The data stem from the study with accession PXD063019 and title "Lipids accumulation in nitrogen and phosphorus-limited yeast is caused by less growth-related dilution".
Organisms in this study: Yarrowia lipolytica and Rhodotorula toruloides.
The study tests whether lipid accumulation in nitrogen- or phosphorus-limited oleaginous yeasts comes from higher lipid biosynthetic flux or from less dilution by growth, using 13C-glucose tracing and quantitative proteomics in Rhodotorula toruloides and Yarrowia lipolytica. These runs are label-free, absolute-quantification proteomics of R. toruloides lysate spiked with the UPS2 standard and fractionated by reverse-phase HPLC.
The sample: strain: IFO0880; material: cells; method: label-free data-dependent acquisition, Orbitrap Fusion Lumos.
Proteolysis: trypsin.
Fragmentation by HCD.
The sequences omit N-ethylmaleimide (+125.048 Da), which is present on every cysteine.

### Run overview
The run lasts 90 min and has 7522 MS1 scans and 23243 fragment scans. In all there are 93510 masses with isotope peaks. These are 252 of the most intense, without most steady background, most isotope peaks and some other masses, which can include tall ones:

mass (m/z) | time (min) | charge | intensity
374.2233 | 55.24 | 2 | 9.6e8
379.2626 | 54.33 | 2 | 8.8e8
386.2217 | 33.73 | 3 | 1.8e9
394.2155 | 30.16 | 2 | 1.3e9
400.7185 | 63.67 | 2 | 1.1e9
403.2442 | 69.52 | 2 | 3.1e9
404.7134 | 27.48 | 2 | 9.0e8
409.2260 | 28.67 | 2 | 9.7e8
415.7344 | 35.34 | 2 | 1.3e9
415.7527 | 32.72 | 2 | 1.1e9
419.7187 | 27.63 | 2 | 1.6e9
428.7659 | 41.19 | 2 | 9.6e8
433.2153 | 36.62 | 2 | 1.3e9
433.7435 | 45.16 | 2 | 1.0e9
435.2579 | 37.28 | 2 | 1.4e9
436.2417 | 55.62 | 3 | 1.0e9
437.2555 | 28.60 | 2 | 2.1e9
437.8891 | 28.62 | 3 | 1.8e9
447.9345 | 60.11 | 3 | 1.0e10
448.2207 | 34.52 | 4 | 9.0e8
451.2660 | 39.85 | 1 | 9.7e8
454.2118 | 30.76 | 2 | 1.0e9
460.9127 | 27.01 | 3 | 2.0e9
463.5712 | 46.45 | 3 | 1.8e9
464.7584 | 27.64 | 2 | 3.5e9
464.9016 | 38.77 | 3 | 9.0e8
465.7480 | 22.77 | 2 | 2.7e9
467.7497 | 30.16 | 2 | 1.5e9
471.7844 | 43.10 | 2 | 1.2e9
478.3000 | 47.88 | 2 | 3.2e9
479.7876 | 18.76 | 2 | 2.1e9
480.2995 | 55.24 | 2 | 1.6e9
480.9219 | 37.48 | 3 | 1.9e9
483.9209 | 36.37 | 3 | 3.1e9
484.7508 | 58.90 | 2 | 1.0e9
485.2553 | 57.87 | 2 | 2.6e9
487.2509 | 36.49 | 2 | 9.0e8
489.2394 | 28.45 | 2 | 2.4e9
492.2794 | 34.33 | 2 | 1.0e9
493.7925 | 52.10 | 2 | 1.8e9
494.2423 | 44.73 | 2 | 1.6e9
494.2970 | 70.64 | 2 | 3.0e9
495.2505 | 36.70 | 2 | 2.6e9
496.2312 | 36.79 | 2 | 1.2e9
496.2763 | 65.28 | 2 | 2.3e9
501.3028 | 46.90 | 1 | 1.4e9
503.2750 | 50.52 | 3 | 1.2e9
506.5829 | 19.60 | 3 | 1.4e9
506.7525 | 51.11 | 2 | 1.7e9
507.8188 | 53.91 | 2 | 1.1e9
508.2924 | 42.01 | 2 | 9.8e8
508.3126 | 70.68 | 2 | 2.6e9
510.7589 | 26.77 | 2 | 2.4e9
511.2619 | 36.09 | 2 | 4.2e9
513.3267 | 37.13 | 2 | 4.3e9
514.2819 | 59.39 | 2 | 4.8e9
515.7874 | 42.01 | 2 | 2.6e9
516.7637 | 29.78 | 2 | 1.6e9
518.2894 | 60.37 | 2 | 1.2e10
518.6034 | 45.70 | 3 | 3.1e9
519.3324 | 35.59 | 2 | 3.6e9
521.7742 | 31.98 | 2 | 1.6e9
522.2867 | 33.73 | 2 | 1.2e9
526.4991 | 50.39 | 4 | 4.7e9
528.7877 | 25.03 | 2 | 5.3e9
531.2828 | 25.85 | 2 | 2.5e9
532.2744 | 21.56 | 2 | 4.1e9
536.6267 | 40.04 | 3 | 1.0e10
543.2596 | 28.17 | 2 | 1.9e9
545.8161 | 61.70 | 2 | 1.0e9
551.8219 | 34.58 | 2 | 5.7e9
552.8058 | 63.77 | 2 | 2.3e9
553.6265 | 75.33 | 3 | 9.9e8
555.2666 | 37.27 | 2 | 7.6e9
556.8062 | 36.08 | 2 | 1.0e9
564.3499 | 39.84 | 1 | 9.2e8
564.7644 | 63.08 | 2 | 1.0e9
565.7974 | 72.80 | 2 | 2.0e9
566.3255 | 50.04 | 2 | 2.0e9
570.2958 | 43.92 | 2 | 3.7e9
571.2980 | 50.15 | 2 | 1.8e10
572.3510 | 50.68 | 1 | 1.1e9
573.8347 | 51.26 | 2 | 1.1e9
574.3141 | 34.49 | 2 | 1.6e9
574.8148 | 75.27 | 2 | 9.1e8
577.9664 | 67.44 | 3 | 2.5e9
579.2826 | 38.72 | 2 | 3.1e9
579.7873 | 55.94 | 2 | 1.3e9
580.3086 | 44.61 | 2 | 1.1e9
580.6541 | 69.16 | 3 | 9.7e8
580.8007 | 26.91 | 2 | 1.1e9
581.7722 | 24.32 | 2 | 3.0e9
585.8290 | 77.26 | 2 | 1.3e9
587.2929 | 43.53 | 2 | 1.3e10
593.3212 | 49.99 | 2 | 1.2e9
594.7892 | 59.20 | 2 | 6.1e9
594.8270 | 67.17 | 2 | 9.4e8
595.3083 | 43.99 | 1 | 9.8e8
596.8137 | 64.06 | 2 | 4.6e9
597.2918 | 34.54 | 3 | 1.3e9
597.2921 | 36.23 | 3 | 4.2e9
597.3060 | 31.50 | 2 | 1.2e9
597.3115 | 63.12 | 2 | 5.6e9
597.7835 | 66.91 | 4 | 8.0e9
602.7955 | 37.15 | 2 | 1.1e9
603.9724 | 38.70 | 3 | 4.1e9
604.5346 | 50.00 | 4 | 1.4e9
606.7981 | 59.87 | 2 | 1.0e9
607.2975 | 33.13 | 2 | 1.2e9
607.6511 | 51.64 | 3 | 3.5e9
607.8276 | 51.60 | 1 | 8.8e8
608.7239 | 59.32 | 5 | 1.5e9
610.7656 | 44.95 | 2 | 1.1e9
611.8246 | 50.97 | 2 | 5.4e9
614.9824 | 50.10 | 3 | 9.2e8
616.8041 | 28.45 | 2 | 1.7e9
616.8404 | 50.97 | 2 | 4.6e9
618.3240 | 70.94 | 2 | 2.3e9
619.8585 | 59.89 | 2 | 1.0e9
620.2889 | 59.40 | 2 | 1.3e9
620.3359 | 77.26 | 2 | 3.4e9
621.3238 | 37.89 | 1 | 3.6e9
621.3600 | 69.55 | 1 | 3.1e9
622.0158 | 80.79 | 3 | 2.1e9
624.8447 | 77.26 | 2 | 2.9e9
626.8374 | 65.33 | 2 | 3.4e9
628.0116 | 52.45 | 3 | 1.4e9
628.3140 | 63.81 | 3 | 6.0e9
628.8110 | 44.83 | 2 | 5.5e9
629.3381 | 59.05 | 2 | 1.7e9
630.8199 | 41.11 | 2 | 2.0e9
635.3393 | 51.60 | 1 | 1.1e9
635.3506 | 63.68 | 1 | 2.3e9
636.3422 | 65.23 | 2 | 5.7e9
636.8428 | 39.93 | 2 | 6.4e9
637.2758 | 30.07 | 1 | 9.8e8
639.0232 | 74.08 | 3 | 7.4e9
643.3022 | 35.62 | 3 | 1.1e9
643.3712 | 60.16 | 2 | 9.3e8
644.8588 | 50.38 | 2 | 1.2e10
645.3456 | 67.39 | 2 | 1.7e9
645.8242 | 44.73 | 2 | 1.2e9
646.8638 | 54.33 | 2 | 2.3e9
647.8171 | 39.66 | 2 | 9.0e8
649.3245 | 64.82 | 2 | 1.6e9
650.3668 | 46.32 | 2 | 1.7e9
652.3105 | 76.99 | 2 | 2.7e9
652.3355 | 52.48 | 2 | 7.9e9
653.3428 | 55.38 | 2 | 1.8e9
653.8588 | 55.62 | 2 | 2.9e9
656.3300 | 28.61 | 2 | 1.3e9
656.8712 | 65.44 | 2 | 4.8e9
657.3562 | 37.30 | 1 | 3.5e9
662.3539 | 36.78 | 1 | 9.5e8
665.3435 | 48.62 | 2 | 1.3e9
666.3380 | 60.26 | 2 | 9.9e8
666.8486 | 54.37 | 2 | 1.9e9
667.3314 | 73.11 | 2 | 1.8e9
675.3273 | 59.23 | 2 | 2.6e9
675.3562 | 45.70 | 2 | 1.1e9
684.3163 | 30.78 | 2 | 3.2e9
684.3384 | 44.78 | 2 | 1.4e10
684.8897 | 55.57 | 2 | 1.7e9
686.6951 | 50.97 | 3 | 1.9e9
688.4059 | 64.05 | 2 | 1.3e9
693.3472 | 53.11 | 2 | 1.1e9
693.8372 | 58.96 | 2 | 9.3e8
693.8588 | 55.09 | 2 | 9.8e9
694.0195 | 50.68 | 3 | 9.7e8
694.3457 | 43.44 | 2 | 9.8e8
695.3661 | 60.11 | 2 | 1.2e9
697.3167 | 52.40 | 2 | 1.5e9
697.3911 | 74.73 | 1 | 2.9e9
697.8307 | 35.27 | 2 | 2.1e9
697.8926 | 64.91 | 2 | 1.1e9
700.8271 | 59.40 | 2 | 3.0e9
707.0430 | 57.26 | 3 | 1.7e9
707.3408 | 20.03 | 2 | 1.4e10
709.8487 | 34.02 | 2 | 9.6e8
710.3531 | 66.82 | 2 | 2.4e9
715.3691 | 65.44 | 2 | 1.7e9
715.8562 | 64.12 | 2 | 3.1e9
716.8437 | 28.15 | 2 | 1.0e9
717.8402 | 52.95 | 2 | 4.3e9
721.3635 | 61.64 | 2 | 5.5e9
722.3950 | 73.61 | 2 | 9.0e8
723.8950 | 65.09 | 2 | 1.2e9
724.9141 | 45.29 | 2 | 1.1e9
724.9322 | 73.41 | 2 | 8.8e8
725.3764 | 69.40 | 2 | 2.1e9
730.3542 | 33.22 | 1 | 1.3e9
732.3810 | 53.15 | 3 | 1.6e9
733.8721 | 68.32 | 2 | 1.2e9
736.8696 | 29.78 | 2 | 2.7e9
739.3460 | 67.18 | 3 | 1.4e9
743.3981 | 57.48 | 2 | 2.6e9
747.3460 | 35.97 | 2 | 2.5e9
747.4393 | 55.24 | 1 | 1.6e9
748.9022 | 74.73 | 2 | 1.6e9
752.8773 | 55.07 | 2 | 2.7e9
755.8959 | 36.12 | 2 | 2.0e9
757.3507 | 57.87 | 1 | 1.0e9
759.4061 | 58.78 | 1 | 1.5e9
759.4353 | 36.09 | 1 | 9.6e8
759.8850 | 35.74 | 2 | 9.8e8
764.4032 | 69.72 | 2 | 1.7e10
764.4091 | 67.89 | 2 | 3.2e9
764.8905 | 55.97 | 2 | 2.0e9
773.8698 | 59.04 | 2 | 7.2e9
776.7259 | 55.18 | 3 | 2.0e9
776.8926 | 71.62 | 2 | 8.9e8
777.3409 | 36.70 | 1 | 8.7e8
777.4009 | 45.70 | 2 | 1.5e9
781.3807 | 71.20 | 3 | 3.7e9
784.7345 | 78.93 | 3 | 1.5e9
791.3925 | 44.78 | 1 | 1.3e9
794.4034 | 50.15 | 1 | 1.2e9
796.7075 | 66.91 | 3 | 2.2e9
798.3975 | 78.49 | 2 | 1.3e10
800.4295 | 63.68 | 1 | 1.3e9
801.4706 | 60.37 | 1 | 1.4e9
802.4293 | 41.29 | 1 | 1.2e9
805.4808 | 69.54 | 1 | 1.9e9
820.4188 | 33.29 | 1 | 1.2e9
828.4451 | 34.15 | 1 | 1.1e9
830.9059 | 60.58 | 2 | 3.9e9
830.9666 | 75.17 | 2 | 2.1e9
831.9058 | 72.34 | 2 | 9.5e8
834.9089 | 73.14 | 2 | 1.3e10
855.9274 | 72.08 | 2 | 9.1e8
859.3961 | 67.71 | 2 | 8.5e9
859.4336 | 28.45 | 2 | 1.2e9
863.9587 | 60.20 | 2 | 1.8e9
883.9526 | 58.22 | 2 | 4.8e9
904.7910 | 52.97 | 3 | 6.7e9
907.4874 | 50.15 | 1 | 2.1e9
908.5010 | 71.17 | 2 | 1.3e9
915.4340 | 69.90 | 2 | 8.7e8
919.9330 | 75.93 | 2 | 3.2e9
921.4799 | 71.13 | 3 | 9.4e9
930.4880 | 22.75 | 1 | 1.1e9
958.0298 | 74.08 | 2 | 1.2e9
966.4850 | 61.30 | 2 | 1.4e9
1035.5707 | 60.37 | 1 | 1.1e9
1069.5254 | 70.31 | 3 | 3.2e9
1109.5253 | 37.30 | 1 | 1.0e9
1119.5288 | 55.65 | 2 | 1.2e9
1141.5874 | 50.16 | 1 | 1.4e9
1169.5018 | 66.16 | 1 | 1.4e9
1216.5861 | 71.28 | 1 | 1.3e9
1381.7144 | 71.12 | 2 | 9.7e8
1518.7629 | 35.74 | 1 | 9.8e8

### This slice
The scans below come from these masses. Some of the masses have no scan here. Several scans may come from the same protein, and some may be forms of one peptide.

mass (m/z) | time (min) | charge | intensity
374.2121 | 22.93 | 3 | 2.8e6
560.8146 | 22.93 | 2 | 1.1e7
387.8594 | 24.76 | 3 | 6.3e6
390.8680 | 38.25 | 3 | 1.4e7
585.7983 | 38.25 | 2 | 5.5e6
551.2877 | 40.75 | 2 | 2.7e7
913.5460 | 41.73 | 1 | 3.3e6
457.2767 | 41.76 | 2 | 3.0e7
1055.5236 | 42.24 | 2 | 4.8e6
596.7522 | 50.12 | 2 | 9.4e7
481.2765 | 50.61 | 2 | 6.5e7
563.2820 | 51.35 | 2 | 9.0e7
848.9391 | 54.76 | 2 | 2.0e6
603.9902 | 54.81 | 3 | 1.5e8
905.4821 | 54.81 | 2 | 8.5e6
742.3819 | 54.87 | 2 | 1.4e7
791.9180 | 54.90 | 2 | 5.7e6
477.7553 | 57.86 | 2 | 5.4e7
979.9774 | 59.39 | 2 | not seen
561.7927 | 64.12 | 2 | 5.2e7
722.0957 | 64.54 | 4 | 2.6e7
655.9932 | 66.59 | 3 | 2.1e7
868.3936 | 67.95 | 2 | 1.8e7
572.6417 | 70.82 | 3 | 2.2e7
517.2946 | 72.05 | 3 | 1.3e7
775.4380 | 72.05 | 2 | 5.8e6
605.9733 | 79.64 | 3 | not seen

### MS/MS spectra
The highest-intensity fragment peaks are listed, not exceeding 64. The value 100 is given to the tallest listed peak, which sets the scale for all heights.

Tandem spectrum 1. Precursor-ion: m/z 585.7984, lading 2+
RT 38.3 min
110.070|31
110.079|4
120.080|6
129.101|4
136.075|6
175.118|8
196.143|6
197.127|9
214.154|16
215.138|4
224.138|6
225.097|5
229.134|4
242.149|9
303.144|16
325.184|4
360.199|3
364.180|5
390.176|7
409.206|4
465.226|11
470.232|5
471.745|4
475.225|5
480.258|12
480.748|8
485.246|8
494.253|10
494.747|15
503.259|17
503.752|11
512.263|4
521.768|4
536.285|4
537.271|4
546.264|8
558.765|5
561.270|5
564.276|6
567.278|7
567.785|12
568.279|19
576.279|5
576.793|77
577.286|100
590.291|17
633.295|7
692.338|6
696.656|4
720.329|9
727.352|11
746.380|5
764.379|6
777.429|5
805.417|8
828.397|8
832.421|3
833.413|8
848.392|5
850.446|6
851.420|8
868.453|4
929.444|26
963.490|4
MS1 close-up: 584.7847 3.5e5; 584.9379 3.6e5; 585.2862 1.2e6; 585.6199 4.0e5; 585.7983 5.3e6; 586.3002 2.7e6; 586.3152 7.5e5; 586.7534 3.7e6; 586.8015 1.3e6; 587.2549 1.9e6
Peptide matches:
1. QLTTHSLSHF, probability 99%
Marked peaks: 110.070 [Imm-H], 120.080 [Imm-F], 197.127 [int(LT-18)], 214.154 [a2], 215.138 [int(LT)], 224.138 [b2-18], 225.097 [int(HS)], 242.149 [b2], 303.144 [y2], 325.184 [b3-18], 364.180 [y6^2], 390.176 [y3], 465.226 [y8^2], 485.246 [y4-18], 494.253 [b9-18^2], 494.747 [b9-17^2], 503.259 [y4], 521.768 [y9^2], 564.276 [b5-17], 576.793 [precursor-18^2], 577.286 [precursor-17^2], 590.291 [y5], 727.352 [y6], 828.397 [y7], 850.446 [b8-18], 851.420 [b8-17], 868.453 [b8], 929.444 [y8]

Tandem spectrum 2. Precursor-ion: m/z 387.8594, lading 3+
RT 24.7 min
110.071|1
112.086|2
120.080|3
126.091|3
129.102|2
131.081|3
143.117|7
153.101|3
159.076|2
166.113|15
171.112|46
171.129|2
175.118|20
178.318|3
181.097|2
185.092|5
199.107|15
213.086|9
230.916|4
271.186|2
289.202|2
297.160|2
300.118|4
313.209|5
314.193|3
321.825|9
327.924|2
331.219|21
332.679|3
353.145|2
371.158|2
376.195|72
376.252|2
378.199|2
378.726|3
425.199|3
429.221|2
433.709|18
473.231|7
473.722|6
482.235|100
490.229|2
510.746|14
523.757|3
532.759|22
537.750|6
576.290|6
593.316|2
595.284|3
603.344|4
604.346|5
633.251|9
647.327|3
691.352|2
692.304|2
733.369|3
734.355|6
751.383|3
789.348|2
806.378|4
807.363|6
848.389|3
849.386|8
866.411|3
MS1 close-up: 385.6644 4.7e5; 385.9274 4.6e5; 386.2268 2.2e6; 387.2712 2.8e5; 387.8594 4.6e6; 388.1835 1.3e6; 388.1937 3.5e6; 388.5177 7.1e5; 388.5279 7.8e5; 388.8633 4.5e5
Peptide matches:
1. PTPDSAFDRR, probability 99%
Marked peaks: 112.086 [Imm-R-17], 120.080 [Imm-F], 131.081 [int(SA-28)], 159.076 [int(SA)], 166.113 [y2^2], 171.112 [a2], 175.118 [y1], 181.097 [b2-18], 185.092 [int(PD-28)], 199.107 [b2], 213.086 [int(PD)], 297.160 [y4^2], 300.118 [int(PDS)], 313.209 [y2-18], 314.193 [y2-17], 321.825 [y8^3], 331.219 [y2], 332.679 [y5^2], 371.158 [int(PDSA)], 376.195 [y6^2], 425.199 [y7-17^2], 429.221 [y3-17], 433.709 [y7^2], 473.231 [y8-18^2], 473.722 [y8-17^2], 482.235 [y8^2], 523.757 [y9-18^2], 532.759 [y9^2], 576.290 [y4-17], 593.316 [y4], 633.251 [int(PDSAFD)], 647.327 [y5-17], 733.369 [y6-18], 734.355 [y6-17], 751.383 [y6], 849.386 [y7-17], 866.411 [y7]

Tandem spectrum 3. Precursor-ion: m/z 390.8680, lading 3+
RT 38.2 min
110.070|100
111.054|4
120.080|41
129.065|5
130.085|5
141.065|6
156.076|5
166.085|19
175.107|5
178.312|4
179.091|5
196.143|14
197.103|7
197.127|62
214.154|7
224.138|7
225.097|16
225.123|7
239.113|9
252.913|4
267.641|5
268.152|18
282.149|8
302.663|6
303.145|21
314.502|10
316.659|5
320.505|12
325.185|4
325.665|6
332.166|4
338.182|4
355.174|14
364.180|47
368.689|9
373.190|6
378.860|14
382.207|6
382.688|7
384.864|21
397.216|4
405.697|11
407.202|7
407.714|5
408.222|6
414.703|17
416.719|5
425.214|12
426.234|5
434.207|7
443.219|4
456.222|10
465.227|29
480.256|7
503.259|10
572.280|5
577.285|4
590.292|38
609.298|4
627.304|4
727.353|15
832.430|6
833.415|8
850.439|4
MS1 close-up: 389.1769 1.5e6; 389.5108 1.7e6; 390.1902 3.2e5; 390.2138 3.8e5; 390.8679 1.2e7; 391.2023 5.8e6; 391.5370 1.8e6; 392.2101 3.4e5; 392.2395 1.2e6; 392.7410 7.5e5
Same neutral mass as scan 1, in a different charge state and at about the same time. The peaks in common include that scan's y2, y4, y5, y6, y6^2 and y8^2.
Peptide matches:
1. QLTTHSLSHF, probability 99%
Marked peaks: 110.070 [Imm-H], 120.080 [Imm-F], 166.085 [y1], 197.103 [int(HS-28)], 214.154 [a2], 224.138 [b2-18], 225.097 [int(HS)], 225.123 [b2-17], 239.113 [int(TH)], 282.149 [b5-18^2], 303.145 [y2], 325.185 [b3-18], 325.665 [b6-18^2], 338.182 [int(HSL)], 355.174 [y6-18^2], 364.180 [y6^2], 382.207 [b7-18^2], 384.864 [precursor-18^3], 405.697 [y7-18^2], 414.703 [y7^2], 425.214 [int(HSLS)], 426.234 [b4-18], 456.222 [y8-18^2], 465.227 [y8^2], 503.259 [y4], 572.280 [y5-18], 590.292 [y5], 727.353 [y6], 850.439 [b8-18]

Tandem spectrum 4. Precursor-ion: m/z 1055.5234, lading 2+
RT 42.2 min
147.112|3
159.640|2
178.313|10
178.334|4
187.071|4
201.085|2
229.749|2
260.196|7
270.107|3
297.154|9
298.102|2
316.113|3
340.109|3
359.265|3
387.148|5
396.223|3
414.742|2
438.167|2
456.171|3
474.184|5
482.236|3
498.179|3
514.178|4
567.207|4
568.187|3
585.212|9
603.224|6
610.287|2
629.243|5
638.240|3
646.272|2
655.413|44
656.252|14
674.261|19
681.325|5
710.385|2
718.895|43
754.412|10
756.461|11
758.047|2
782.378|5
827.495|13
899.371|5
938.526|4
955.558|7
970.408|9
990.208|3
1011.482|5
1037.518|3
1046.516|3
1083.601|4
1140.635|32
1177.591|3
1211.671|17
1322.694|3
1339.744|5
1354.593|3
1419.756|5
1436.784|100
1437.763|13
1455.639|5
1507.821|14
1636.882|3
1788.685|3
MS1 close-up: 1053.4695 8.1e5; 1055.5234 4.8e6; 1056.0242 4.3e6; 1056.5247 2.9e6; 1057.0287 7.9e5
Peptide matches:
1. ASEGEQ[Deamidated]APQAGQQATPAQVLK, probability 99%
Marked peaks: 147.112 [y1], 187.071 [int(EG)], 201.085 [int(Q[Deamidated]A)], 260.196 [y2], 270.107 [b3-18], 297.154 [int(APQ)], 298.102 [int(EGE-18)], 316.113 [int(EGE)], 359.265 [y3], 387.148 [int(GEQ[Deamidated]A)], 396.223 [int(PAQV)], 456.171 [b5-18], 474.184 [b5], 482.236 [int(PQAGQ)], 585.212 [b6-18], 603.224 [b6], 655.413 [y6], 656.252 [b7-18], 674.261 [b7], 710.385 [y14-17^2], 718.895 [y14^2], 754.412 [y15^2], 756.461 [y7], 827.495 [y8], 899.371 [b9], 938.526 [y9-17], 955.558 [y9], 970.408 [b10], 1011.482 [y20-17^2], 1046.516 [precursor-18^2], 1083.601 [y10], 1140.635 [y11], 1211.671 [y12], 1322.694 [y13-17], 1339.744 [y13], 1354.593 [b14], 1419.756 [y14-17], 1436.784 [y14], 1455.639 [b15], 1507.821 [y15], 1636.882 [y16]

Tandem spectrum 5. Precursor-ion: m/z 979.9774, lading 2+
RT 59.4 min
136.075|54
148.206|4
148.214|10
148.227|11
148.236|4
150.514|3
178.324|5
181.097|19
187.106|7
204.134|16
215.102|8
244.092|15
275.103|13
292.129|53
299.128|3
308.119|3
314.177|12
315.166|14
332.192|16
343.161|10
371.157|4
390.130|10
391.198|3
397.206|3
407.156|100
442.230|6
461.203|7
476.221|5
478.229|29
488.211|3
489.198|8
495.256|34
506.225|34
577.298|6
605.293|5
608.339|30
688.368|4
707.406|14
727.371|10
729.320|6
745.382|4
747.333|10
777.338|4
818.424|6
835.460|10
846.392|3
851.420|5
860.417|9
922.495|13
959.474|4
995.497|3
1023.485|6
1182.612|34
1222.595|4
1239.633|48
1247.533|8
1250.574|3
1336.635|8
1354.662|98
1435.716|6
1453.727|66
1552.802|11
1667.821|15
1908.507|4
Peptide matches:
1. YQDVVN[Deamidated]GPYSQVLYQGK, probability 99%
Marked peaks: 136.075 [Imm-Y], 187.106 [y2-17], 204.134 [y2], 215.102 [int(DV)], 244.092 [int(QD)], 275.103 [b2-17], 292.129 [b2], 315.166 [y3-17], 332.192 [y3], 343.161 [int(QDV)], 390.130 [b3-17], 407.156 [b3], 442.230 [int(QDVV)], 478.229 [y4-17], 488.211 [b4-18], 489.198 [b4-17], 495.256 [y4], 506.225 [b4], 577.298 [a5], 605.293 [b5], 608.339 [y5], 688.368 [int(PYSQVL)], 707.406 [y6], 727.371 [y13^2], 777.338 [b7], 835.460 [y7], 922.495 [y8], 1182.612 [y10], 1239.633 [y11], 1354.662 [y12], 1435.716 [y13-18], 1453.727 [y13], 1552.802 [y14], 1667.821 [y15]

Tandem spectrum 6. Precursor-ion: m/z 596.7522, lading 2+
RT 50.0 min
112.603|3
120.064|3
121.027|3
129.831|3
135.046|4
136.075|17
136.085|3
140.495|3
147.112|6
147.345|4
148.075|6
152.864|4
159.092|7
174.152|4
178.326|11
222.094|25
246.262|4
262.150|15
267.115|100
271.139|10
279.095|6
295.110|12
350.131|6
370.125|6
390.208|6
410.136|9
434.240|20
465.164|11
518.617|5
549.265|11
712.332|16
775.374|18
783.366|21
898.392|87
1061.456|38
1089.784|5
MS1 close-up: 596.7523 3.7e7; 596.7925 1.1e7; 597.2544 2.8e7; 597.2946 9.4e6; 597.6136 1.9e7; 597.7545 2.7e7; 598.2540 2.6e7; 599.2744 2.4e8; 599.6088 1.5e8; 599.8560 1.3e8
Peptide matches:
1. MYDAYDWTK, probability 99%
Marked peaks: 136.075 [Imm-Y], 147.112 [y1], 159.092 [Imm-W], 267.115 [a2], 279.095 [int(YD)], 295.110 [b2], 350.131 [int(YDA)], 410.136 [b3], 434.240 [y3], 465.164 [int(DAYD)], 549.265 [y4], 712.332 [y5], 783.366 [y6], 898.392 [y7], 1061.456 [y8]

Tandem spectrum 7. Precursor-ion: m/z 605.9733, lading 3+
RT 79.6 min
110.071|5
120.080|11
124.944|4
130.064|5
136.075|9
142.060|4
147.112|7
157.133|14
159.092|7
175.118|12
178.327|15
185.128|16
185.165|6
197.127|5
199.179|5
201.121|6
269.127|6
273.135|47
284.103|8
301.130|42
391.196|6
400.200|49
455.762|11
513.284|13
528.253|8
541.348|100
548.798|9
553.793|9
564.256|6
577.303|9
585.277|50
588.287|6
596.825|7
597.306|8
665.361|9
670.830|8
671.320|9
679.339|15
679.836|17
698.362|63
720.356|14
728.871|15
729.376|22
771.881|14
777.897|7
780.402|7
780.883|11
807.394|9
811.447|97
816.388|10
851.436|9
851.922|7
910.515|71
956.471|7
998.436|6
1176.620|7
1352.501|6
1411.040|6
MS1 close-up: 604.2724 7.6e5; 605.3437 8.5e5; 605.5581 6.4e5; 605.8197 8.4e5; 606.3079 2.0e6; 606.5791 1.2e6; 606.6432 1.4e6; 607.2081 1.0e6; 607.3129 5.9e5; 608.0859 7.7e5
Peptide matches: not identified

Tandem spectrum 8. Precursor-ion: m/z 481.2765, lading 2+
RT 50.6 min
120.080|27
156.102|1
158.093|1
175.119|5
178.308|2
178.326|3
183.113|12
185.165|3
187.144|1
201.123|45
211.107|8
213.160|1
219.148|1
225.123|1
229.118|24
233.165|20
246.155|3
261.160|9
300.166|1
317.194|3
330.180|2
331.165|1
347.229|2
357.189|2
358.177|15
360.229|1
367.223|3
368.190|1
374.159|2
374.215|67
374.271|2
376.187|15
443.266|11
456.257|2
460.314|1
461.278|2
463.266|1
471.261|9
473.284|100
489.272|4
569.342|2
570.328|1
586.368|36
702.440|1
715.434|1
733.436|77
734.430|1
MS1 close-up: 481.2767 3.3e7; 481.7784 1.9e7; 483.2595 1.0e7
Peptide matches:
1. EVFIVGAAR, probability 99%
Marked peaks: 120.080 [Imm-F], 158.093 [y1-17], 175.119 [y1], 185.165 [int(IV-28)], 201.123 [a2], 211.107 [b2-18], 213.160 [int(IV)], 229.118 [b2], 233.165 [int(FI-28)], 246.155 [y2], 261.160 [int(FI)], 300.166 [y3-17], 317.194 [y3], 357.189 [y4-17], 358.177 [b3-18], 360.229 [int(VFI)], 367.223 [y7^2], 374.215 [y4], 376.187 [b3], 456.257 [y5-17], 461.278 [a4], 471.261 [b4-18], 473.284 [y5], 489.272 [b4], 569.342 [y6-17], 570.328 [b5-18], 586.368 [y6], 733.436 [y7]

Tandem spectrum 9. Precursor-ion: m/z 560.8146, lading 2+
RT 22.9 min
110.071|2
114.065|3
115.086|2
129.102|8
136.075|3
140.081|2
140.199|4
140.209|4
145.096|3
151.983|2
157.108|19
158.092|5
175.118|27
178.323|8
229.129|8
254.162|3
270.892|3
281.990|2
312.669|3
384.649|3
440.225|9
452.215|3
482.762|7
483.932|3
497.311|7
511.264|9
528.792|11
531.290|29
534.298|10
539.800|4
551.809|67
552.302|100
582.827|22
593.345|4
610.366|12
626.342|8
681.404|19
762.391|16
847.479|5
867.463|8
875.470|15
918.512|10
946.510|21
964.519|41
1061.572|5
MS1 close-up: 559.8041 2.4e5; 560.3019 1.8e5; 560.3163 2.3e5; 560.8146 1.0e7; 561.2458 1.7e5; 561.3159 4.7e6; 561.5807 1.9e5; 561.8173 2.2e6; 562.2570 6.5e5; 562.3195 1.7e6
Peptide matches:
1. RPGEAPPGIAR, probability 99%
Marked peaks: 157.108 [y1-18], 158.092 [y1-17], 175.118 [y1], 229.129 [y2-17], 254.162 [b2], 440.225 [b4], 452.215 [int(PGEAP)], 482.762 [y10^2], 511.264 [b5], 551.809 [precursor-18^2], 552.302 [precursor-17^2], 593.345 [y6-17], 610.366 [y6], 681.404 [y7], 762.391 [b8], 847.479 [a9], 867.463 [y9], 875.470 [b9], 918.512 [a10], 946.510 [b10], 964.519 [y10]

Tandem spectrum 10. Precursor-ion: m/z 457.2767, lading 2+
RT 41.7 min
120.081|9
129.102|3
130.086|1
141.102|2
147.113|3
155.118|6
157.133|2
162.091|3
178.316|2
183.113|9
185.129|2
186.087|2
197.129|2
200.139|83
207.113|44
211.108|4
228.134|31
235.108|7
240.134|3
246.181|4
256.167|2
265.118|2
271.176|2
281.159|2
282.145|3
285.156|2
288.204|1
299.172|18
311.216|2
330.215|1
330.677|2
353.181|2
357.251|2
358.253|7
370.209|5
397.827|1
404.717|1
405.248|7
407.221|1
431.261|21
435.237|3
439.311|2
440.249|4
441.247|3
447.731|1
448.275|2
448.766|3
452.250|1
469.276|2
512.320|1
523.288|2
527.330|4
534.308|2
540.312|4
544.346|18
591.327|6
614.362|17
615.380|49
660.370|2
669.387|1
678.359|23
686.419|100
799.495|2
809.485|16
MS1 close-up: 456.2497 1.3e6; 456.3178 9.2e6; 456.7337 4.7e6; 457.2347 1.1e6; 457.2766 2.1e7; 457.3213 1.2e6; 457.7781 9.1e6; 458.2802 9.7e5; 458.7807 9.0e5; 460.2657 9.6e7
Peptide matches:
1. NLAALGQVK, probability 99%
Marked peaks: 129.102 [y1-18], 130.086 [y1-17], 147.113 [y1], 157.133 [int(LA-28)], 185.129 [int(LA)], 186.087 [int(GQ)], 200.139 [a2], 211.108 [b2-17], 228.134 [b2], 246.181 [y2], 256.167 [int(LAA)], 271.176 [a3], 281.159 [b3-18], 282.145 [b3-17], 285.156 [int(GQV)], 299.172 [b3], 353.181 [b4-17], 370.209 [b4], 431.261 [y4], 448.275 [precursor-18^2], 448.766 [precursor-17^2], 512.320 [a6], 523.288 [b6-17], 540.312 [b6], 544.346 [y5], 615.380 [y6], 669.387 [y7-17], 686.419 [y7]

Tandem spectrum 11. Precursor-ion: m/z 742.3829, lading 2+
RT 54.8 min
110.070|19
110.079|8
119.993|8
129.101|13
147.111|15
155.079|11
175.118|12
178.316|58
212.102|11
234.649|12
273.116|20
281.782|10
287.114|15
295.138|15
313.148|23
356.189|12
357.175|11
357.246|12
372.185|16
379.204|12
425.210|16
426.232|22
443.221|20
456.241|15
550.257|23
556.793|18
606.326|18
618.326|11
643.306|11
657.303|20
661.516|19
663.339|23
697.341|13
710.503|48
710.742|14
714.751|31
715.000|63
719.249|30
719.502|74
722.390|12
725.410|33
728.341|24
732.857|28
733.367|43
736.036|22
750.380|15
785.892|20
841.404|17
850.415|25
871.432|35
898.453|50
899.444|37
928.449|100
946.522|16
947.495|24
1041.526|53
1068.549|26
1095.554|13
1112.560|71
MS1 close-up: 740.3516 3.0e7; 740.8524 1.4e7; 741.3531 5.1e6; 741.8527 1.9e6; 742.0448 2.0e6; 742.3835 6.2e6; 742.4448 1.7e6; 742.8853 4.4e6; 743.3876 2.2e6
Peptide matches:
1. SGGAVALGHALGSSGSR, probability 99%
Marked peaks: 110.070 [Imm-H], 175.118 [y1], 273.116 [b4], 372.185 [b5], 379.204 [int(ALGH)], 425.210 [b6-18], 443.221 [b6], 550.257 [y6], 556.793 [y12^2], 606.326 [y13^2], 663.339 [y7], 722.390 [a9], 733.367 [precursor-18^2], 750.380 [b9], 871.432 [y9], 928.449 [y10], 1041.526 [y11], 1095.554 [y12-17], 1112.560 [y12]

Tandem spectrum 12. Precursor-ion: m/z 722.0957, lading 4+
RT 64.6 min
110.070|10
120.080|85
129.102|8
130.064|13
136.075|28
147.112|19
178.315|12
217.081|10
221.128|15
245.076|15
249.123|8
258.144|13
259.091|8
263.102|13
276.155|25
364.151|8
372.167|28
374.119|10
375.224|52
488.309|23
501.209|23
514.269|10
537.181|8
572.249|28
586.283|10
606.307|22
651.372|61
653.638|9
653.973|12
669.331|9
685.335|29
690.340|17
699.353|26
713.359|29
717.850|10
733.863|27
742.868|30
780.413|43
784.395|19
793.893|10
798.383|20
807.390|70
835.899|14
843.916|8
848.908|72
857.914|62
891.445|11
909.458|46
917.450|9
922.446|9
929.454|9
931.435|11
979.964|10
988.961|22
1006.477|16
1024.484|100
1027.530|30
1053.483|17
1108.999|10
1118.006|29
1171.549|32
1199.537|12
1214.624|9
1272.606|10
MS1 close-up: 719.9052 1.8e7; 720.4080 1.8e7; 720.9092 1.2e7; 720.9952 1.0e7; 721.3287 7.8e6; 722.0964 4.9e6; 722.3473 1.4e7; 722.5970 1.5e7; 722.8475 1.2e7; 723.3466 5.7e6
Peptide matches:
1. AYHEALVSRPSWSETFDEEYIVEK, probability 99%
Marked peaks: 110.070 [Imm-H], 120.080 [Imm-F], 129.102 [y1-18], 136.075 [Imm-Y], 147.112 [y1], 217.081 [int(SE)], 221.128 [int(TF-28)], 245.076 [int(DE)], 249.123 [int(TF)], 258.144 [y2-18], 259.091 [int(EE)], 263.102 [int(FD)], 276.155 [y2], 364.151 [int(TFD)], 372.167 [b3], 374.119 [int(DEE)], 375.224 [y3], 488.309 [y4], 501.209 [b4], 514.269 [b9^2], 537.181 [int(DEEY)], 572.249 [b5], 586.283 [y9^2], 606.307 [b11^2], 651.372 [y5], 685.335 [b6], 690.340 [b12-18^2], 699.353 [b12^2], 733.863 [b13-18^2], 742.868 [b13^2], 780.413 [y6], 784.395 [b7], 798.383 [b14-18^2], 807.390 [b14^2], 848.908 [b15-18^2], 857.914 [b15^2], 891.445 [y7-18], 909.458 [y7], 922.446 [b16-18^2], 979.964 [b17-18^2], 988.961 [b17^2], 1006.477 [y8-18], 1024.484 [y8], 1027.530 [b9], 1053.483 [b18^2], 1108.999 [b19-18^2], 1118.006 [b19^2], 1171.549 [y9], 1199.537 [b20^2], 1272.606 [y10]

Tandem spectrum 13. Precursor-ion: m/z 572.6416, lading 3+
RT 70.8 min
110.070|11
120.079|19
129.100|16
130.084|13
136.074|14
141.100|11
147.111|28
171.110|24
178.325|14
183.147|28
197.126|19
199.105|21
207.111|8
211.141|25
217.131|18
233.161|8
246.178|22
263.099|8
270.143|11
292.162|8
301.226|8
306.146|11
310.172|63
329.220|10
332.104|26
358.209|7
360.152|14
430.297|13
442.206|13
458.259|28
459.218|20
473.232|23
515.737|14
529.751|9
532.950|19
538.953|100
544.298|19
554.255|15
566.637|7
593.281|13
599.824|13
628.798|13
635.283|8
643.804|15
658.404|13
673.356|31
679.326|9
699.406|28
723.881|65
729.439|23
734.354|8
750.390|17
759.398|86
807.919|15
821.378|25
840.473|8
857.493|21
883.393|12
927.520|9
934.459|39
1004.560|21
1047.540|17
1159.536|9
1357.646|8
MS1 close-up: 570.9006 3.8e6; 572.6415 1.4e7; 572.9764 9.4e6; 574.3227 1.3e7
Peptide matches:
1. TPATFGHFQALDAIVK, probability 99%
Marked peaks: 110.070 [Imm-H], 120.079 [Imm-F], 129.100 [y1-18], 130.084 [y1-17], 147.111 [y1], 171.110 [a2], 199.105 [b2], 246.178 [y2], 270.143 [b3], 430.297 [y4], 529.751 [b10^2], 538.953 [y15^3], 566.637 [precursor-18^3], 599.824 [y11^2], 635.283 [b12-17^2], 643.804 [b12^2], 658.404 [y6], 673.356 [y12^2], 679.326 [b13^2], 723.881 [y13^2], 729.439 [y7], 750.390 [y14-18^2], 759.398 [y14^2], 807.919 [y15^2], 840.473 [y8-17], 857.493 [y8], 1004.560 [y9], 1357.646 [b13]

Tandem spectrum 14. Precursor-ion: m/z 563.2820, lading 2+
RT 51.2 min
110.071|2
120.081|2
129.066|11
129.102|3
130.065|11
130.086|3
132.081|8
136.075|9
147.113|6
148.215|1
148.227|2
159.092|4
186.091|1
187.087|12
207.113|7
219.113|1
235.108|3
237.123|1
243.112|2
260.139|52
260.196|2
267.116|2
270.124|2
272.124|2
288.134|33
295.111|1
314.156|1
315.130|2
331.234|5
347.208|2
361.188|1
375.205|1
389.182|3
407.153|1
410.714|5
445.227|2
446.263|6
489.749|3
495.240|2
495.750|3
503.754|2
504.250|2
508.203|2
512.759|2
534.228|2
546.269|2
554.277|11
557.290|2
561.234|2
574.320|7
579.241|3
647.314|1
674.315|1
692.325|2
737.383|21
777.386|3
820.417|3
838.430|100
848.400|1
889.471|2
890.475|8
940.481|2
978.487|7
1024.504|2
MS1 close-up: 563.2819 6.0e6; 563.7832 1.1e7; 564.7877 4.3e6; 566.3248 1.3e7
Peptide matches:
1. TWTYQDALK, probability 99%
Marked peaks: 129.102 [y1-18], 130.086 [y1-17], 136.075 [Imm-Y], 147.113 [y1], 159.092 [Imm-W], 260.139 [a2], 260.196 [y2], 270.124 [b2-18], 288.134 [b2], 315.130 [int(QDA)], 331.234 [y3], 361.188 [a3], 389.182 [b3], 407.153 [int(YQD)], 410.714 [y7-18^2], 446.263 [y4], 503.754 [y8-18^2], 504.250 [y8-17^2], 508.203 [int(TYQD)], 512.759 [y8^2], 554.277 [precursor-18^2], 557.290 [y5-17], 574.320 [y5], 737.383 [y6], 820.417 [y7-18], 838.430 [y7], 1024.504 [y8]

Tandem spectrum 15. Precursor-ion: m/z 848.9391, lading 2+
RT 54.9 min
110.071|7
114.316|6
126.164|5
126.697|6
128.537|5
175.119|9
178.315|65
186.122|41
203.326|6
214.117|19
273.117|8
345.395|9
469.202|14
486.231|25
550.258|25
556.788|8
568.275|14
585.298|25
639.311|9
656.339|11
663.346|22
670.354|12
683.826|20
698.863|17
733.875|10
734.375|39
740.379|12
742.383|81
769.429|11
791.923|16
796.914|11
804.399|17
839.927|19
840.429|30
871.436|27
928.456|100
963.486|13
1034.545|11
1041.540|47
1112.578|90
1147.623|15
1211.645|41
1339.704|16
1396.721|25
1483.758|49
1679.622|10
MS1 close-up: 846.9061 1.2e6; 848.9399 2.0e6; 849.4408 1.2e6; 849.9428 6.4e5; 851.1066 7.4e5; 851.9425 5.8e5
Relative to scan 11, the neutral mass is about 213.11 Da heavier. Recurring here: scan 11's y1, y6, y7, y9, y10, y11, y12 and y12^2. Shifted by that mass: scan 11's b4 to 486.231 (b6 here), b5 to 585.298 (b7 here), b6 to 656.339 (b8 here), b9 to 963.486 (b11 here).
Peptide matches:
1. NVSGGAVALGHALGSSGSR, probability 99%
Marked peaks: 110.071 [Imm-H], 175.119 [y1], 186.122 [a2], 214.117 [b2], 273.117 [int(SGGA)], 469.202 [b6-17], 486.231 [b6], 550.258 [y6], 556.788 [y12^2], 568.275 [b7-17], 585.298 [b7], 639.311 [b8-17], 656.339 [b8], 663.346 [y7], 670.354 [y15^2], 698.863 [y16^2], 733.875 [y17-17^2], 734.375 [y8], 742.383 [y17^2], 769.429 [b9], 791.923 [y18^2], 839.927 [precursor-18^2], 840.429 [precursor-17^2], 871.436 [y9], 928.456 [y10], 963.486 [b11], 1034.545 [b12], 1041.540 [y11], 1112.578 [y12], 1147.623 [b13], 1211.645 [y13], 1339.704 [y15], 1396.721 [y16], 1483.758 [y17]

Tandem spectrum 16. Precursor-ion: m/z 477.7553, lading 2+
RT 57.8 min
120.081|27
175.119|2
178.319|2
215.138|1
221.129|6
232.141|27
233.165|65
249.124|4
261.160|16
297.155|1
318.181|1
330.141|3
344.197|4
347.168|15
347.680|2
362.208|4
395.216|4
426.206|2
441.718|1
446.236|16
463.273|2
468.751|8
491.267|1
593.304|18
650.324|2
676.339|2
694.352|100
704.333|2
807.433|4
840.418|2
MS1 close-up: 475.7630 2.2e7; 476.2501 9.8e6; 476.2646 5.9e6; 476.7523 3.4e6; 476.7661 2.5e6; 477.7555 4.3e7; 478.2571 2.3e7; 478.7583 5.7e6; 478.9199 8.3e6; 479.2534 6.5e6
Peptide matches:
1. FITFVN[Deamidated]GR, probability 99%
Marked peaks: 120.081 [Imm-F], 175.119 [y1], 215.138 [int(IT)], 221.129 [int(TF-28)], 232.141 [y2], 233.165 [a2], 249.124 [int(TF)], 261.160 [b2], 297.155 [y5^2], 330.141 [y3-17], 344.197 [b3-18], 347.168 [y3], 347.680 [y6^2], 362.208 [b3], 395.216 [y7-18^2], 446.236 [y4], 468.751 [precursor-18^2], 491.267 [b4-18], 593.304 [y5], 676.339 [y6-18], 694.352 [y6], 807.433 [y7]

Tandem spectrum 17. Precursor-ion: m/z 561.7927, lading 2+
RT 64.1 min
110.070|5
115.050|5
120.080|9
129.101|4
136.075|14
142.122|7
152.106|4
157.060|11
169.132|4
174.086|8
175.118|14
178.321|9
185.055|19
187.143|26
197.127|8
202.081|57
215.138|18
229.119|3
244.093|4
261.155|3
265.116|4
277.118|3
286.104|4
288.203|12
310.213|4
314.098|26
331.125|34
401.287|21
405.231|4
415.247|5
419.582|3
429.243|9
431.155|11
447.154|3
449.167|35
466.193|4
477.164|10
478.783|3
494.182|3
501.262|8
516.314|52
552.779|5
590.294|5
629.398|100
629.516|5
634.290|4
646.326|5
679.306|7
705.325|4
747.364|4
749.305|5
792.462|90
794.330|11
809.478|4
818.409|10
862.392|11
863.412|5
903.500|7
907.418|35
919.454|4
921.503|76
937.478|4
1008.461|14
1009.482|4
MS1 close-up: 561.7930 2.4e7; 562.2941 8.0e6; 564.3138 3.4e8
Peptide matches:
1. SNEYLDILR, probability 99%
Marked peaks: 136.075 [Imm-Y], 174.086 [a2], 175.118 [y1], 185.055 [b2-17], 202.081 [b2], 229.119 [int(LD)], 244.093 [int(NE)], 288.203 [y2], 314.098 [b3-17], 331.125 [b3], 401.287 [y3], 477.164 [b4-17], 516.314 [y4], 629.398 [y5], 792.462 [y6], 903.500 [y7-18], 921.503 [y7]

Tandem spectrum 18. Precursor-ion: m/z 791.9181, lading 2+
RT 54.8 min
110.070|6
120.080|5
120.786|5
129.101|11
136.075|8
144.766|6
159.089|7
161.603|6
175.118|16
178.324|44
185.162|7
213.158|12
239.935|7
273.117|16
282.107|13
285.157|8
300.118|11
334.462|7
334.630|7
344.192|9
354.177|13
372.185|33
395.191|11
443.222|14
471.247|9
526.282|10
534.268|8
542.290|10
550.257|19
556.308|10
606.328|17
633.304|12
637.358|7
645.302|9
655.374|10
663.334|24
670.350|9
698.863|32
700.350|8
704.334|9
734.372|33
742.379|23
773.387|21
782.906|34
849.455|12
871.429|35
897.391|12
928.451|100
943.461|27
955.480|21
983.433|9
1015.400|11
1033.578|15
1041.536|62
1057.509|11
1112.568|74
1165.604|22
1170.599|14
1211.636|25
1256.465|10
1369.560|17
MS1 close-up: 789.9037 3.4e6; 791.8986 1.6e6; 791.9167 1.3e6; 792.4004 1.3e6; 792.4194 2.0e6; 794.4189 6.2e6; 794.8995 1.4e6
Against scan 11, this peptide measures about 99.07 Da heavier. Shared peaks include that scan's y1, y6, y7, y9, y10, y11, y12 and y13^2. Moved by the same mass: scan 11's b4 to 372.185 (b5 here), b5 to 471.247 (b6 here), b6 to 542.290 (b7 here), b9 to 849.455 (b10 here).
Peptide matches:
1. VSGGAVALGHALGSSGSR, probability 99%
Marked peaks: 110.070 [Imm-H], 175.118 [y1], 273.117 [int(SGGA)], 344.192 [a5], 354.177 [b5-18], 372.185 [b5], 471.247 [b6], 542.290 [b7], 550.257 [y6], 606.328 [y13^2], 637.358 [b8-18], 655.374 [b8], 663.334 [y7], 670.350 [y15^2], 698.863 [y16^2], 734.372 [y8], 742.379 [y17^2], 782.906 [precursor-18^2], 849.455 [b10], 871.429 [y9], 928.451 [y10], 1033.578 [b12], 1041.536 [y11], 1112.568 [y12], 1211.636 [y13]

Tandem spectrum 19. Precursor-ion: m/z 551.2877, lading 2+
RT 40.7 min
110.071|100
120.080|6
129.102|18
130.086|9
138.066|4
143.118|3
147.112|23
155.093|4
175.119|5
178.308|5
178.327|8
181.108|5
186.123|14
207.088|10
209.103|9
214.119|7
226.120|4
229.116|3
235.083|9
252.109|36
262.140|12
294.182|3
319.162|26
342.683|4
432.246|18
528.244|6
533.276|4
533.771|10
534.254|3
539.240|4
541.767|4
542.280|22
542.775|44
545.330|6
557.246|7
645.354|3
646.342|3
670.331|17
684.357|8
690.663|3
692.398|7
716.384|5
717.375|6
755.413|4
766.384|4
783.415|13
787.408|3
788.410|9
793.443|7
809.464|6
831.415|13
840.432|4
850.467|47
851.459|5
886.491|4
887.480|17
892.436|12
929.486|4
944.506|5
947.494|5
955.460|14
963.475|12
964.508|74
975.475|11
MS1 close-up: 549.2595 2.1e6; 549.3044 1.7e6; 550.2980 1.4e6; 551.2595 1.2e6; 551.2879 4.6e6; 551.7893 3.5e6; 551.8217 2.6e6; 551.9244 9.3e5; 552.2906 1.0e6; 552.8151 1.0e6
Peptide matches:
1. HNGTFLLGDK, probability 99%
Marked peaks: 110.071 [Imm-H], 120.080 [Imm-F], 129.102 [y1-18], 130.086 [y1-17], 147.112 [y1], 235.083 [b2-17], 252.109 [b2], 262.140 [y2], 319.162 [y3], 432.246 [y4], 539.240 [b5-18], 542.280 [precursor-18^2], 542.775 [precursor-17^2], 545.330 [y5], 557.246 [b5], 670.331 [b6], 692.398 [y6], 766.384 [b7-17], 783.415 [b7], 793.443 [y7], 840.432 [b8], 850.467 [y8], 955.460 [b9], 964.508 [y9]

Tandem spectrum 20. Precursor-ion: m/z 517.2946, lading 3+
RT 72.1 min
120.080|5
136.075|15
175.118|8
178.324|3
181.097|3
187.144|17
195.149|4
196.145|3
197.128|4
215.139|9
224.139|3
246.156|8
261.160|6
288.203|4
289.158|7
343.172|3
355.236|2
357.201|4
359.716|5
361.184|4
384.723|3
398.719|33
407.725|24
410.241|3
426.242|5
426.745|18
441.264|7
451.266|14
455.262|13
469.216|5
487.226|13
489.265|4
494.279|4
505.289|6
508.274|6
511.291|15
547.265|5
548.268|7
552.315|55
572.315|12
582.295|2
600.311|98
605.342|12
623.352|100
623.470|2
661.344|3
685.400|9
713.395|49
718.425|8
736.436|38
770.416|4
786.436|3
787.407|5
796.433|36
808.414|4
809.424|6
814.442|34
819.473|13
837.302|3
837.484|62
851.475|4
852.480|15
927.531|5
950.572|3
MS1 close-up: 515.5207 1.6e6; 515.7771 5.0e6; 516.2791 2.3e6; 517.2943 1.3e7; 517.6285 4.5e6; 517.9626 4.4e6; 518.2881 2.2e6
Peptide matches:
1. RADGSLITLATYIR, probability 99%
Marked peaks: 136.075 [Imm-Y], 175.118 [y1], 187.144 [int(IT-28)], 197.128 [int(IT-18)], 215.139 [int(IT)], 288.203 [y2], 343.172 [b3], 357.201 [b7^2], 359.716 [y6-18^2], 398.719 [b8-18^2], 407.725 [b8^2], 410.241 [y7-18^2], 451.266 [y3], 455.262 [b9-18^2], 469.216 [b5-18], 487.226 [b5], 511.291 [precursor-18^3], 552.315 [y4], 572.315 [a6], 582.295 [b6-18], 600.311 [b6], 605.342 [y5-18], 623.352 [y5], 685.400 [a7], 713.395 [b7], 718.425 [y6-18], 736.436 [y6], 796.433 [b8-18], 814.442 [b8], 819.473 [y7-18], 837.484 [y7], 927.531 [b9], 950.572 [y8]

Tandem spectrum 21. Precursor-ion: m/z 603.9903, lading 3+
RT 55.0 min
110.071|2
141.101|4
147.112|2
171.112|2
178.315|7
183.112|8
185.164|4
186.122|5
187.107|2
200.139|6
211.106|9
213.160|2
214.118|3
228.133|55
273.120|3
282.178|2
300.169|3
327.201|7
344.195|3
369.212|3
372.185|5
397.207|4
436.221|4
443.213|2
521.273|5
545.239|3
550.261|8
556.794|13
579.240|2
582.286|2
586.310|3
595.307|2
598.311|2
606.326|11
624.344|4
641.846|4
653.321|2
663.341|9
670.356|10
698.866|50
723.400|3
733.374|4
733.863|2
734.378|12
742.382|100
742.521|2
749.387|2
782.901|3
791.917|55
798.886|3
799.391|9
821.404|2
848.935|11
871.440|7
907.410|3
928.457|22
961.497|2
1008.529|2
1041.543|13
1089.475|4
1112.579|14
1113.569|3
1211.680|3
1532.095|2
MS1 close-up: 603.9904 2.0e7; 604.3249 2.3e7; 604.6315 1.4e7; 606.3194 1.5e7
Compared with scan 15, this peptide measures about 113.09 Da heavier. Recurring here: scan 15's y10, y11, y12, y12^2, y15^2, y16^2, y17^2 and y18^2. Shifted by that mass: that scan's b2 to 327.201 (b3 here).
Peptide matches:
1. LNVSGGAVALGHALGSSGSR, probability 99%
Marked peaks: 110.071 [Imm-H], 171.112 [int(AV)], 186.122 [int(NV-28)], 187.107 [int(VS)], 200.139 [a2], 211.106 [b2-17], 214.118 [int(NV)], 228.133 [b2], 273.120 [int(SGGA)], 327.201 [b3], 397.207 [b4-17], 436.221 [y9^2], 521.273 [y11^2], 550.261 [y6], 556.794 [y12^2], 582.286 [b7-17], 598.311 [precursor-17^3], 606.326 [y13^2], 641.846 [y14^2], 663.341 [y7], 670.356 [y15^2], 698.866 [y16^2], 733.374 [y17-18^2], 733.863 [y17-17^2], 734.378 [y8], 742.382 [y17^2], 791.917 [y18^2], 848.935 [y19^2], 871.440 [y9], 928.457 [y10], 1041.543 [y11], 1112.579 [y12]

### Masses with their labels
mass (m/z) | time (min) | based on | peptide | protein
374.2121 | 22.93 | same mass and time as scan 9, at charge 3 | RPGEAPPGIAR | Complexed with Cdc5 protein Cwf19 (A0A0K3CQB7)
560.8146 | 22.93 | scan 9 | RPGEAPPGIAR | Complexed with Cdc5 protein Cwf19 (A0A0K3CQB7)
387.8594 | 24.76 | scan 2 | PTPDSAFDRR | BY PROTMAP: gi|472584899|gb|EMS22474.1| transcription regulator [Rhodosporidium toruloides NP11] gi|647400966|emb|CDR46857.1| RHTO0S13e02608g1_1 [Rhodosporidium toruloides] (A0A0K3CQM7)
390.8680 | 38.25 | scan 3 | QLTTHSLSHF | Actin-related protein 2/3 complex subunit 3 (A0A2S9ZWG9)
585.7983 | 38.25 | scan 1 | QLTTHSLSHF | Actin-related protein 2/3 complex subunit 3 (A0A2S9ZWG9)
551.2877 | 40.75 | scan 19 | HNGTFLLGDK | Glutathione S-transferase (A0A2T0AH77)
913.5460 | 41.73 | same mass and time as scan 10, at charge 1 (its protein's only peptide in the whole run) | NLAALGQVK | Uncharacterized protein (A0A0K3CDQ8) (rests on one peptide)
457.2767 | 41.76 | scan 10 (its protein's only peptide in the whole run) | NLAALGQVK | Uncharacterized protein (A0A0K3CDQ8) (rests on one peptide)
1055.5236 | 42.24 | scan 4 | ASEGEQ[Deamidated]APQAGQQATPAQVLK | RHTO0S04e00188g1_1 (A0A061AN85)
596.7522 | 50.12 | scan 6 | MYDAYDWTK | Complexed with Cdc5 protein Cwf19 (A0A0K3CQB7)
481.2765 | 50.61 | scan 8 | EVFIVGAAR | a variant or close relative of acetyl-CoA C-acetyltransferase (A0A2T0AI07)
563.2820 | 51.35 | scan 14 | TWTYQDALK | Actin-related protein 2/3 complex subunit 3 (A0A2S9ZWG9)
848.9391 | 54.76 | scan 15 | NVSGGAVALGHALGSSGSR | acetyl-CoA C-acetyltransferase (A0A2T0AI07)
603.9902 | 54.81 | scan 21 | LNVSGGAVALGHALGSSGSR | acetyl-CoA C-acetyltransferase (A0A2T0AI07)
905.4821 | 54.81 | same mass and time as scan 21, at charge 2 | LNVSGGAVALGHALGSSGSR | acetyl-CoA C-acetyltransferase (A0A2T0AI07)
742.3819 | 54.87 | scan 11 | SGGAVALGHALGSSGSR | acetyl-CoA C-acetyltransferase (A0A2T0AI07)
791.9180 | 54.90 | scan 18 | VSGGAVALGHALGSSGSR | acetyl-CoA C-acetyltransferase (A0A2T0AI07)
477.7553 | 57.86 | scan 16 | FITFVN[Deamidated]GR | RHTO0S04e00188g1_1 (A0A061AN85)
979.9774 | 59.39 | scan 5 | YQDVVN[Deamidated]GPYSQVLYQGK | Glutathione S-transferase (A0A2T0AH77)
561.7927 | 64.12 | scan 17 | SNEYLDILR | BY PROTMAP: gi|472584899|gb|EMS22474.1| transcription regulator [Rhodosporidium toruloides NP11] gi|647400966|emb|CDR46857.1| RHTO0S13e02608g1_1 [Rhodosporidium toruloides] (A0A0K3CQM7)
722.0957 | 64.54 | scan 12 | AYHEALVSRPSWSETFDEEYIVEK | Glutathione S-transferase (A0A2T0AH77)
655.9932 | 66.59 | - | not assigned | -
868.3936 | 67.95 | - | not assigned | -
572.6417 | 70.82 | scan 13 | TPATFGHFQALDAIVK | acetyl-CoA C-acetyltransferase (A0A2T0AI07)
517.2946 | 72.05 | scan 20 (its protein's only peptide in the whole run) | RADGSLITLATYIR | Glutamate--cysteine ligase (A0A0K3CD10) (rests on one peptide)
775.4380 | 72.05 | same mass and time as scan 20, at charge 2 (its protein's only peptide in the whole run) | RADGSLITLATYIR | Glutamate--cysteine ligase (A0A0K3CD10) (rests on one peptide)
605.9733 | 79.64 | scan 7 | not assigned | -

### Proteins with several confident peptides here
- Scans 1, 3 and 14: 2 peptides of Actin-related protein 2/3 complex subunit 3 (AAT19DRAFT_11754, A0A2S9ZWG9). These scans cover residues 90-108 of its 187 residues.
- Scans 2 and 17: 2 peptides of BY PROTMAP: gi|472584899|gb|EMS22474.1| transcription regulator [Rhodosporidium toruloides NP11] gi|647400966|emb|CDR46857.1| RHTO0S13e02608g1_1 [Rhodosporidium toruloides] (FGENESH: predicted gene_16.165, A0A0K3CQM7). These scans cover residues 543-552 and 1002-1010 of its 1131 residues.
- Scans 4 and 16: 2 peptides of RHTO0S04e00188g1_1 (RHTO0S_04e00188g, A0A061AN85). These scans cover residues 97-117 and 135-142 of its 213 residues.
- Scans 5, 12 and 19: 3 peptides of Glutathione S-transferase (AAT19DRAFT_8431, A0A2T0AH77). These scans cover residues 113-129, 150-159 and 202-225 of its 239 residues.
- Scans 6 and 9: 2 peptides of Complexed with Cdc5 protein Cwf19 (FGENESH: predicted gene_15.24, A0A0K3CQB7). These scans cover residues 338-348 and 854-862 of its 872 residues.
- Scans 8, 11, 13, 15, 18 and 21: 6 peptides of acetyl-CoA C-acetyltransferase (AAT19DRAFT_8678, A0A2T0AI07) or of its close relatives.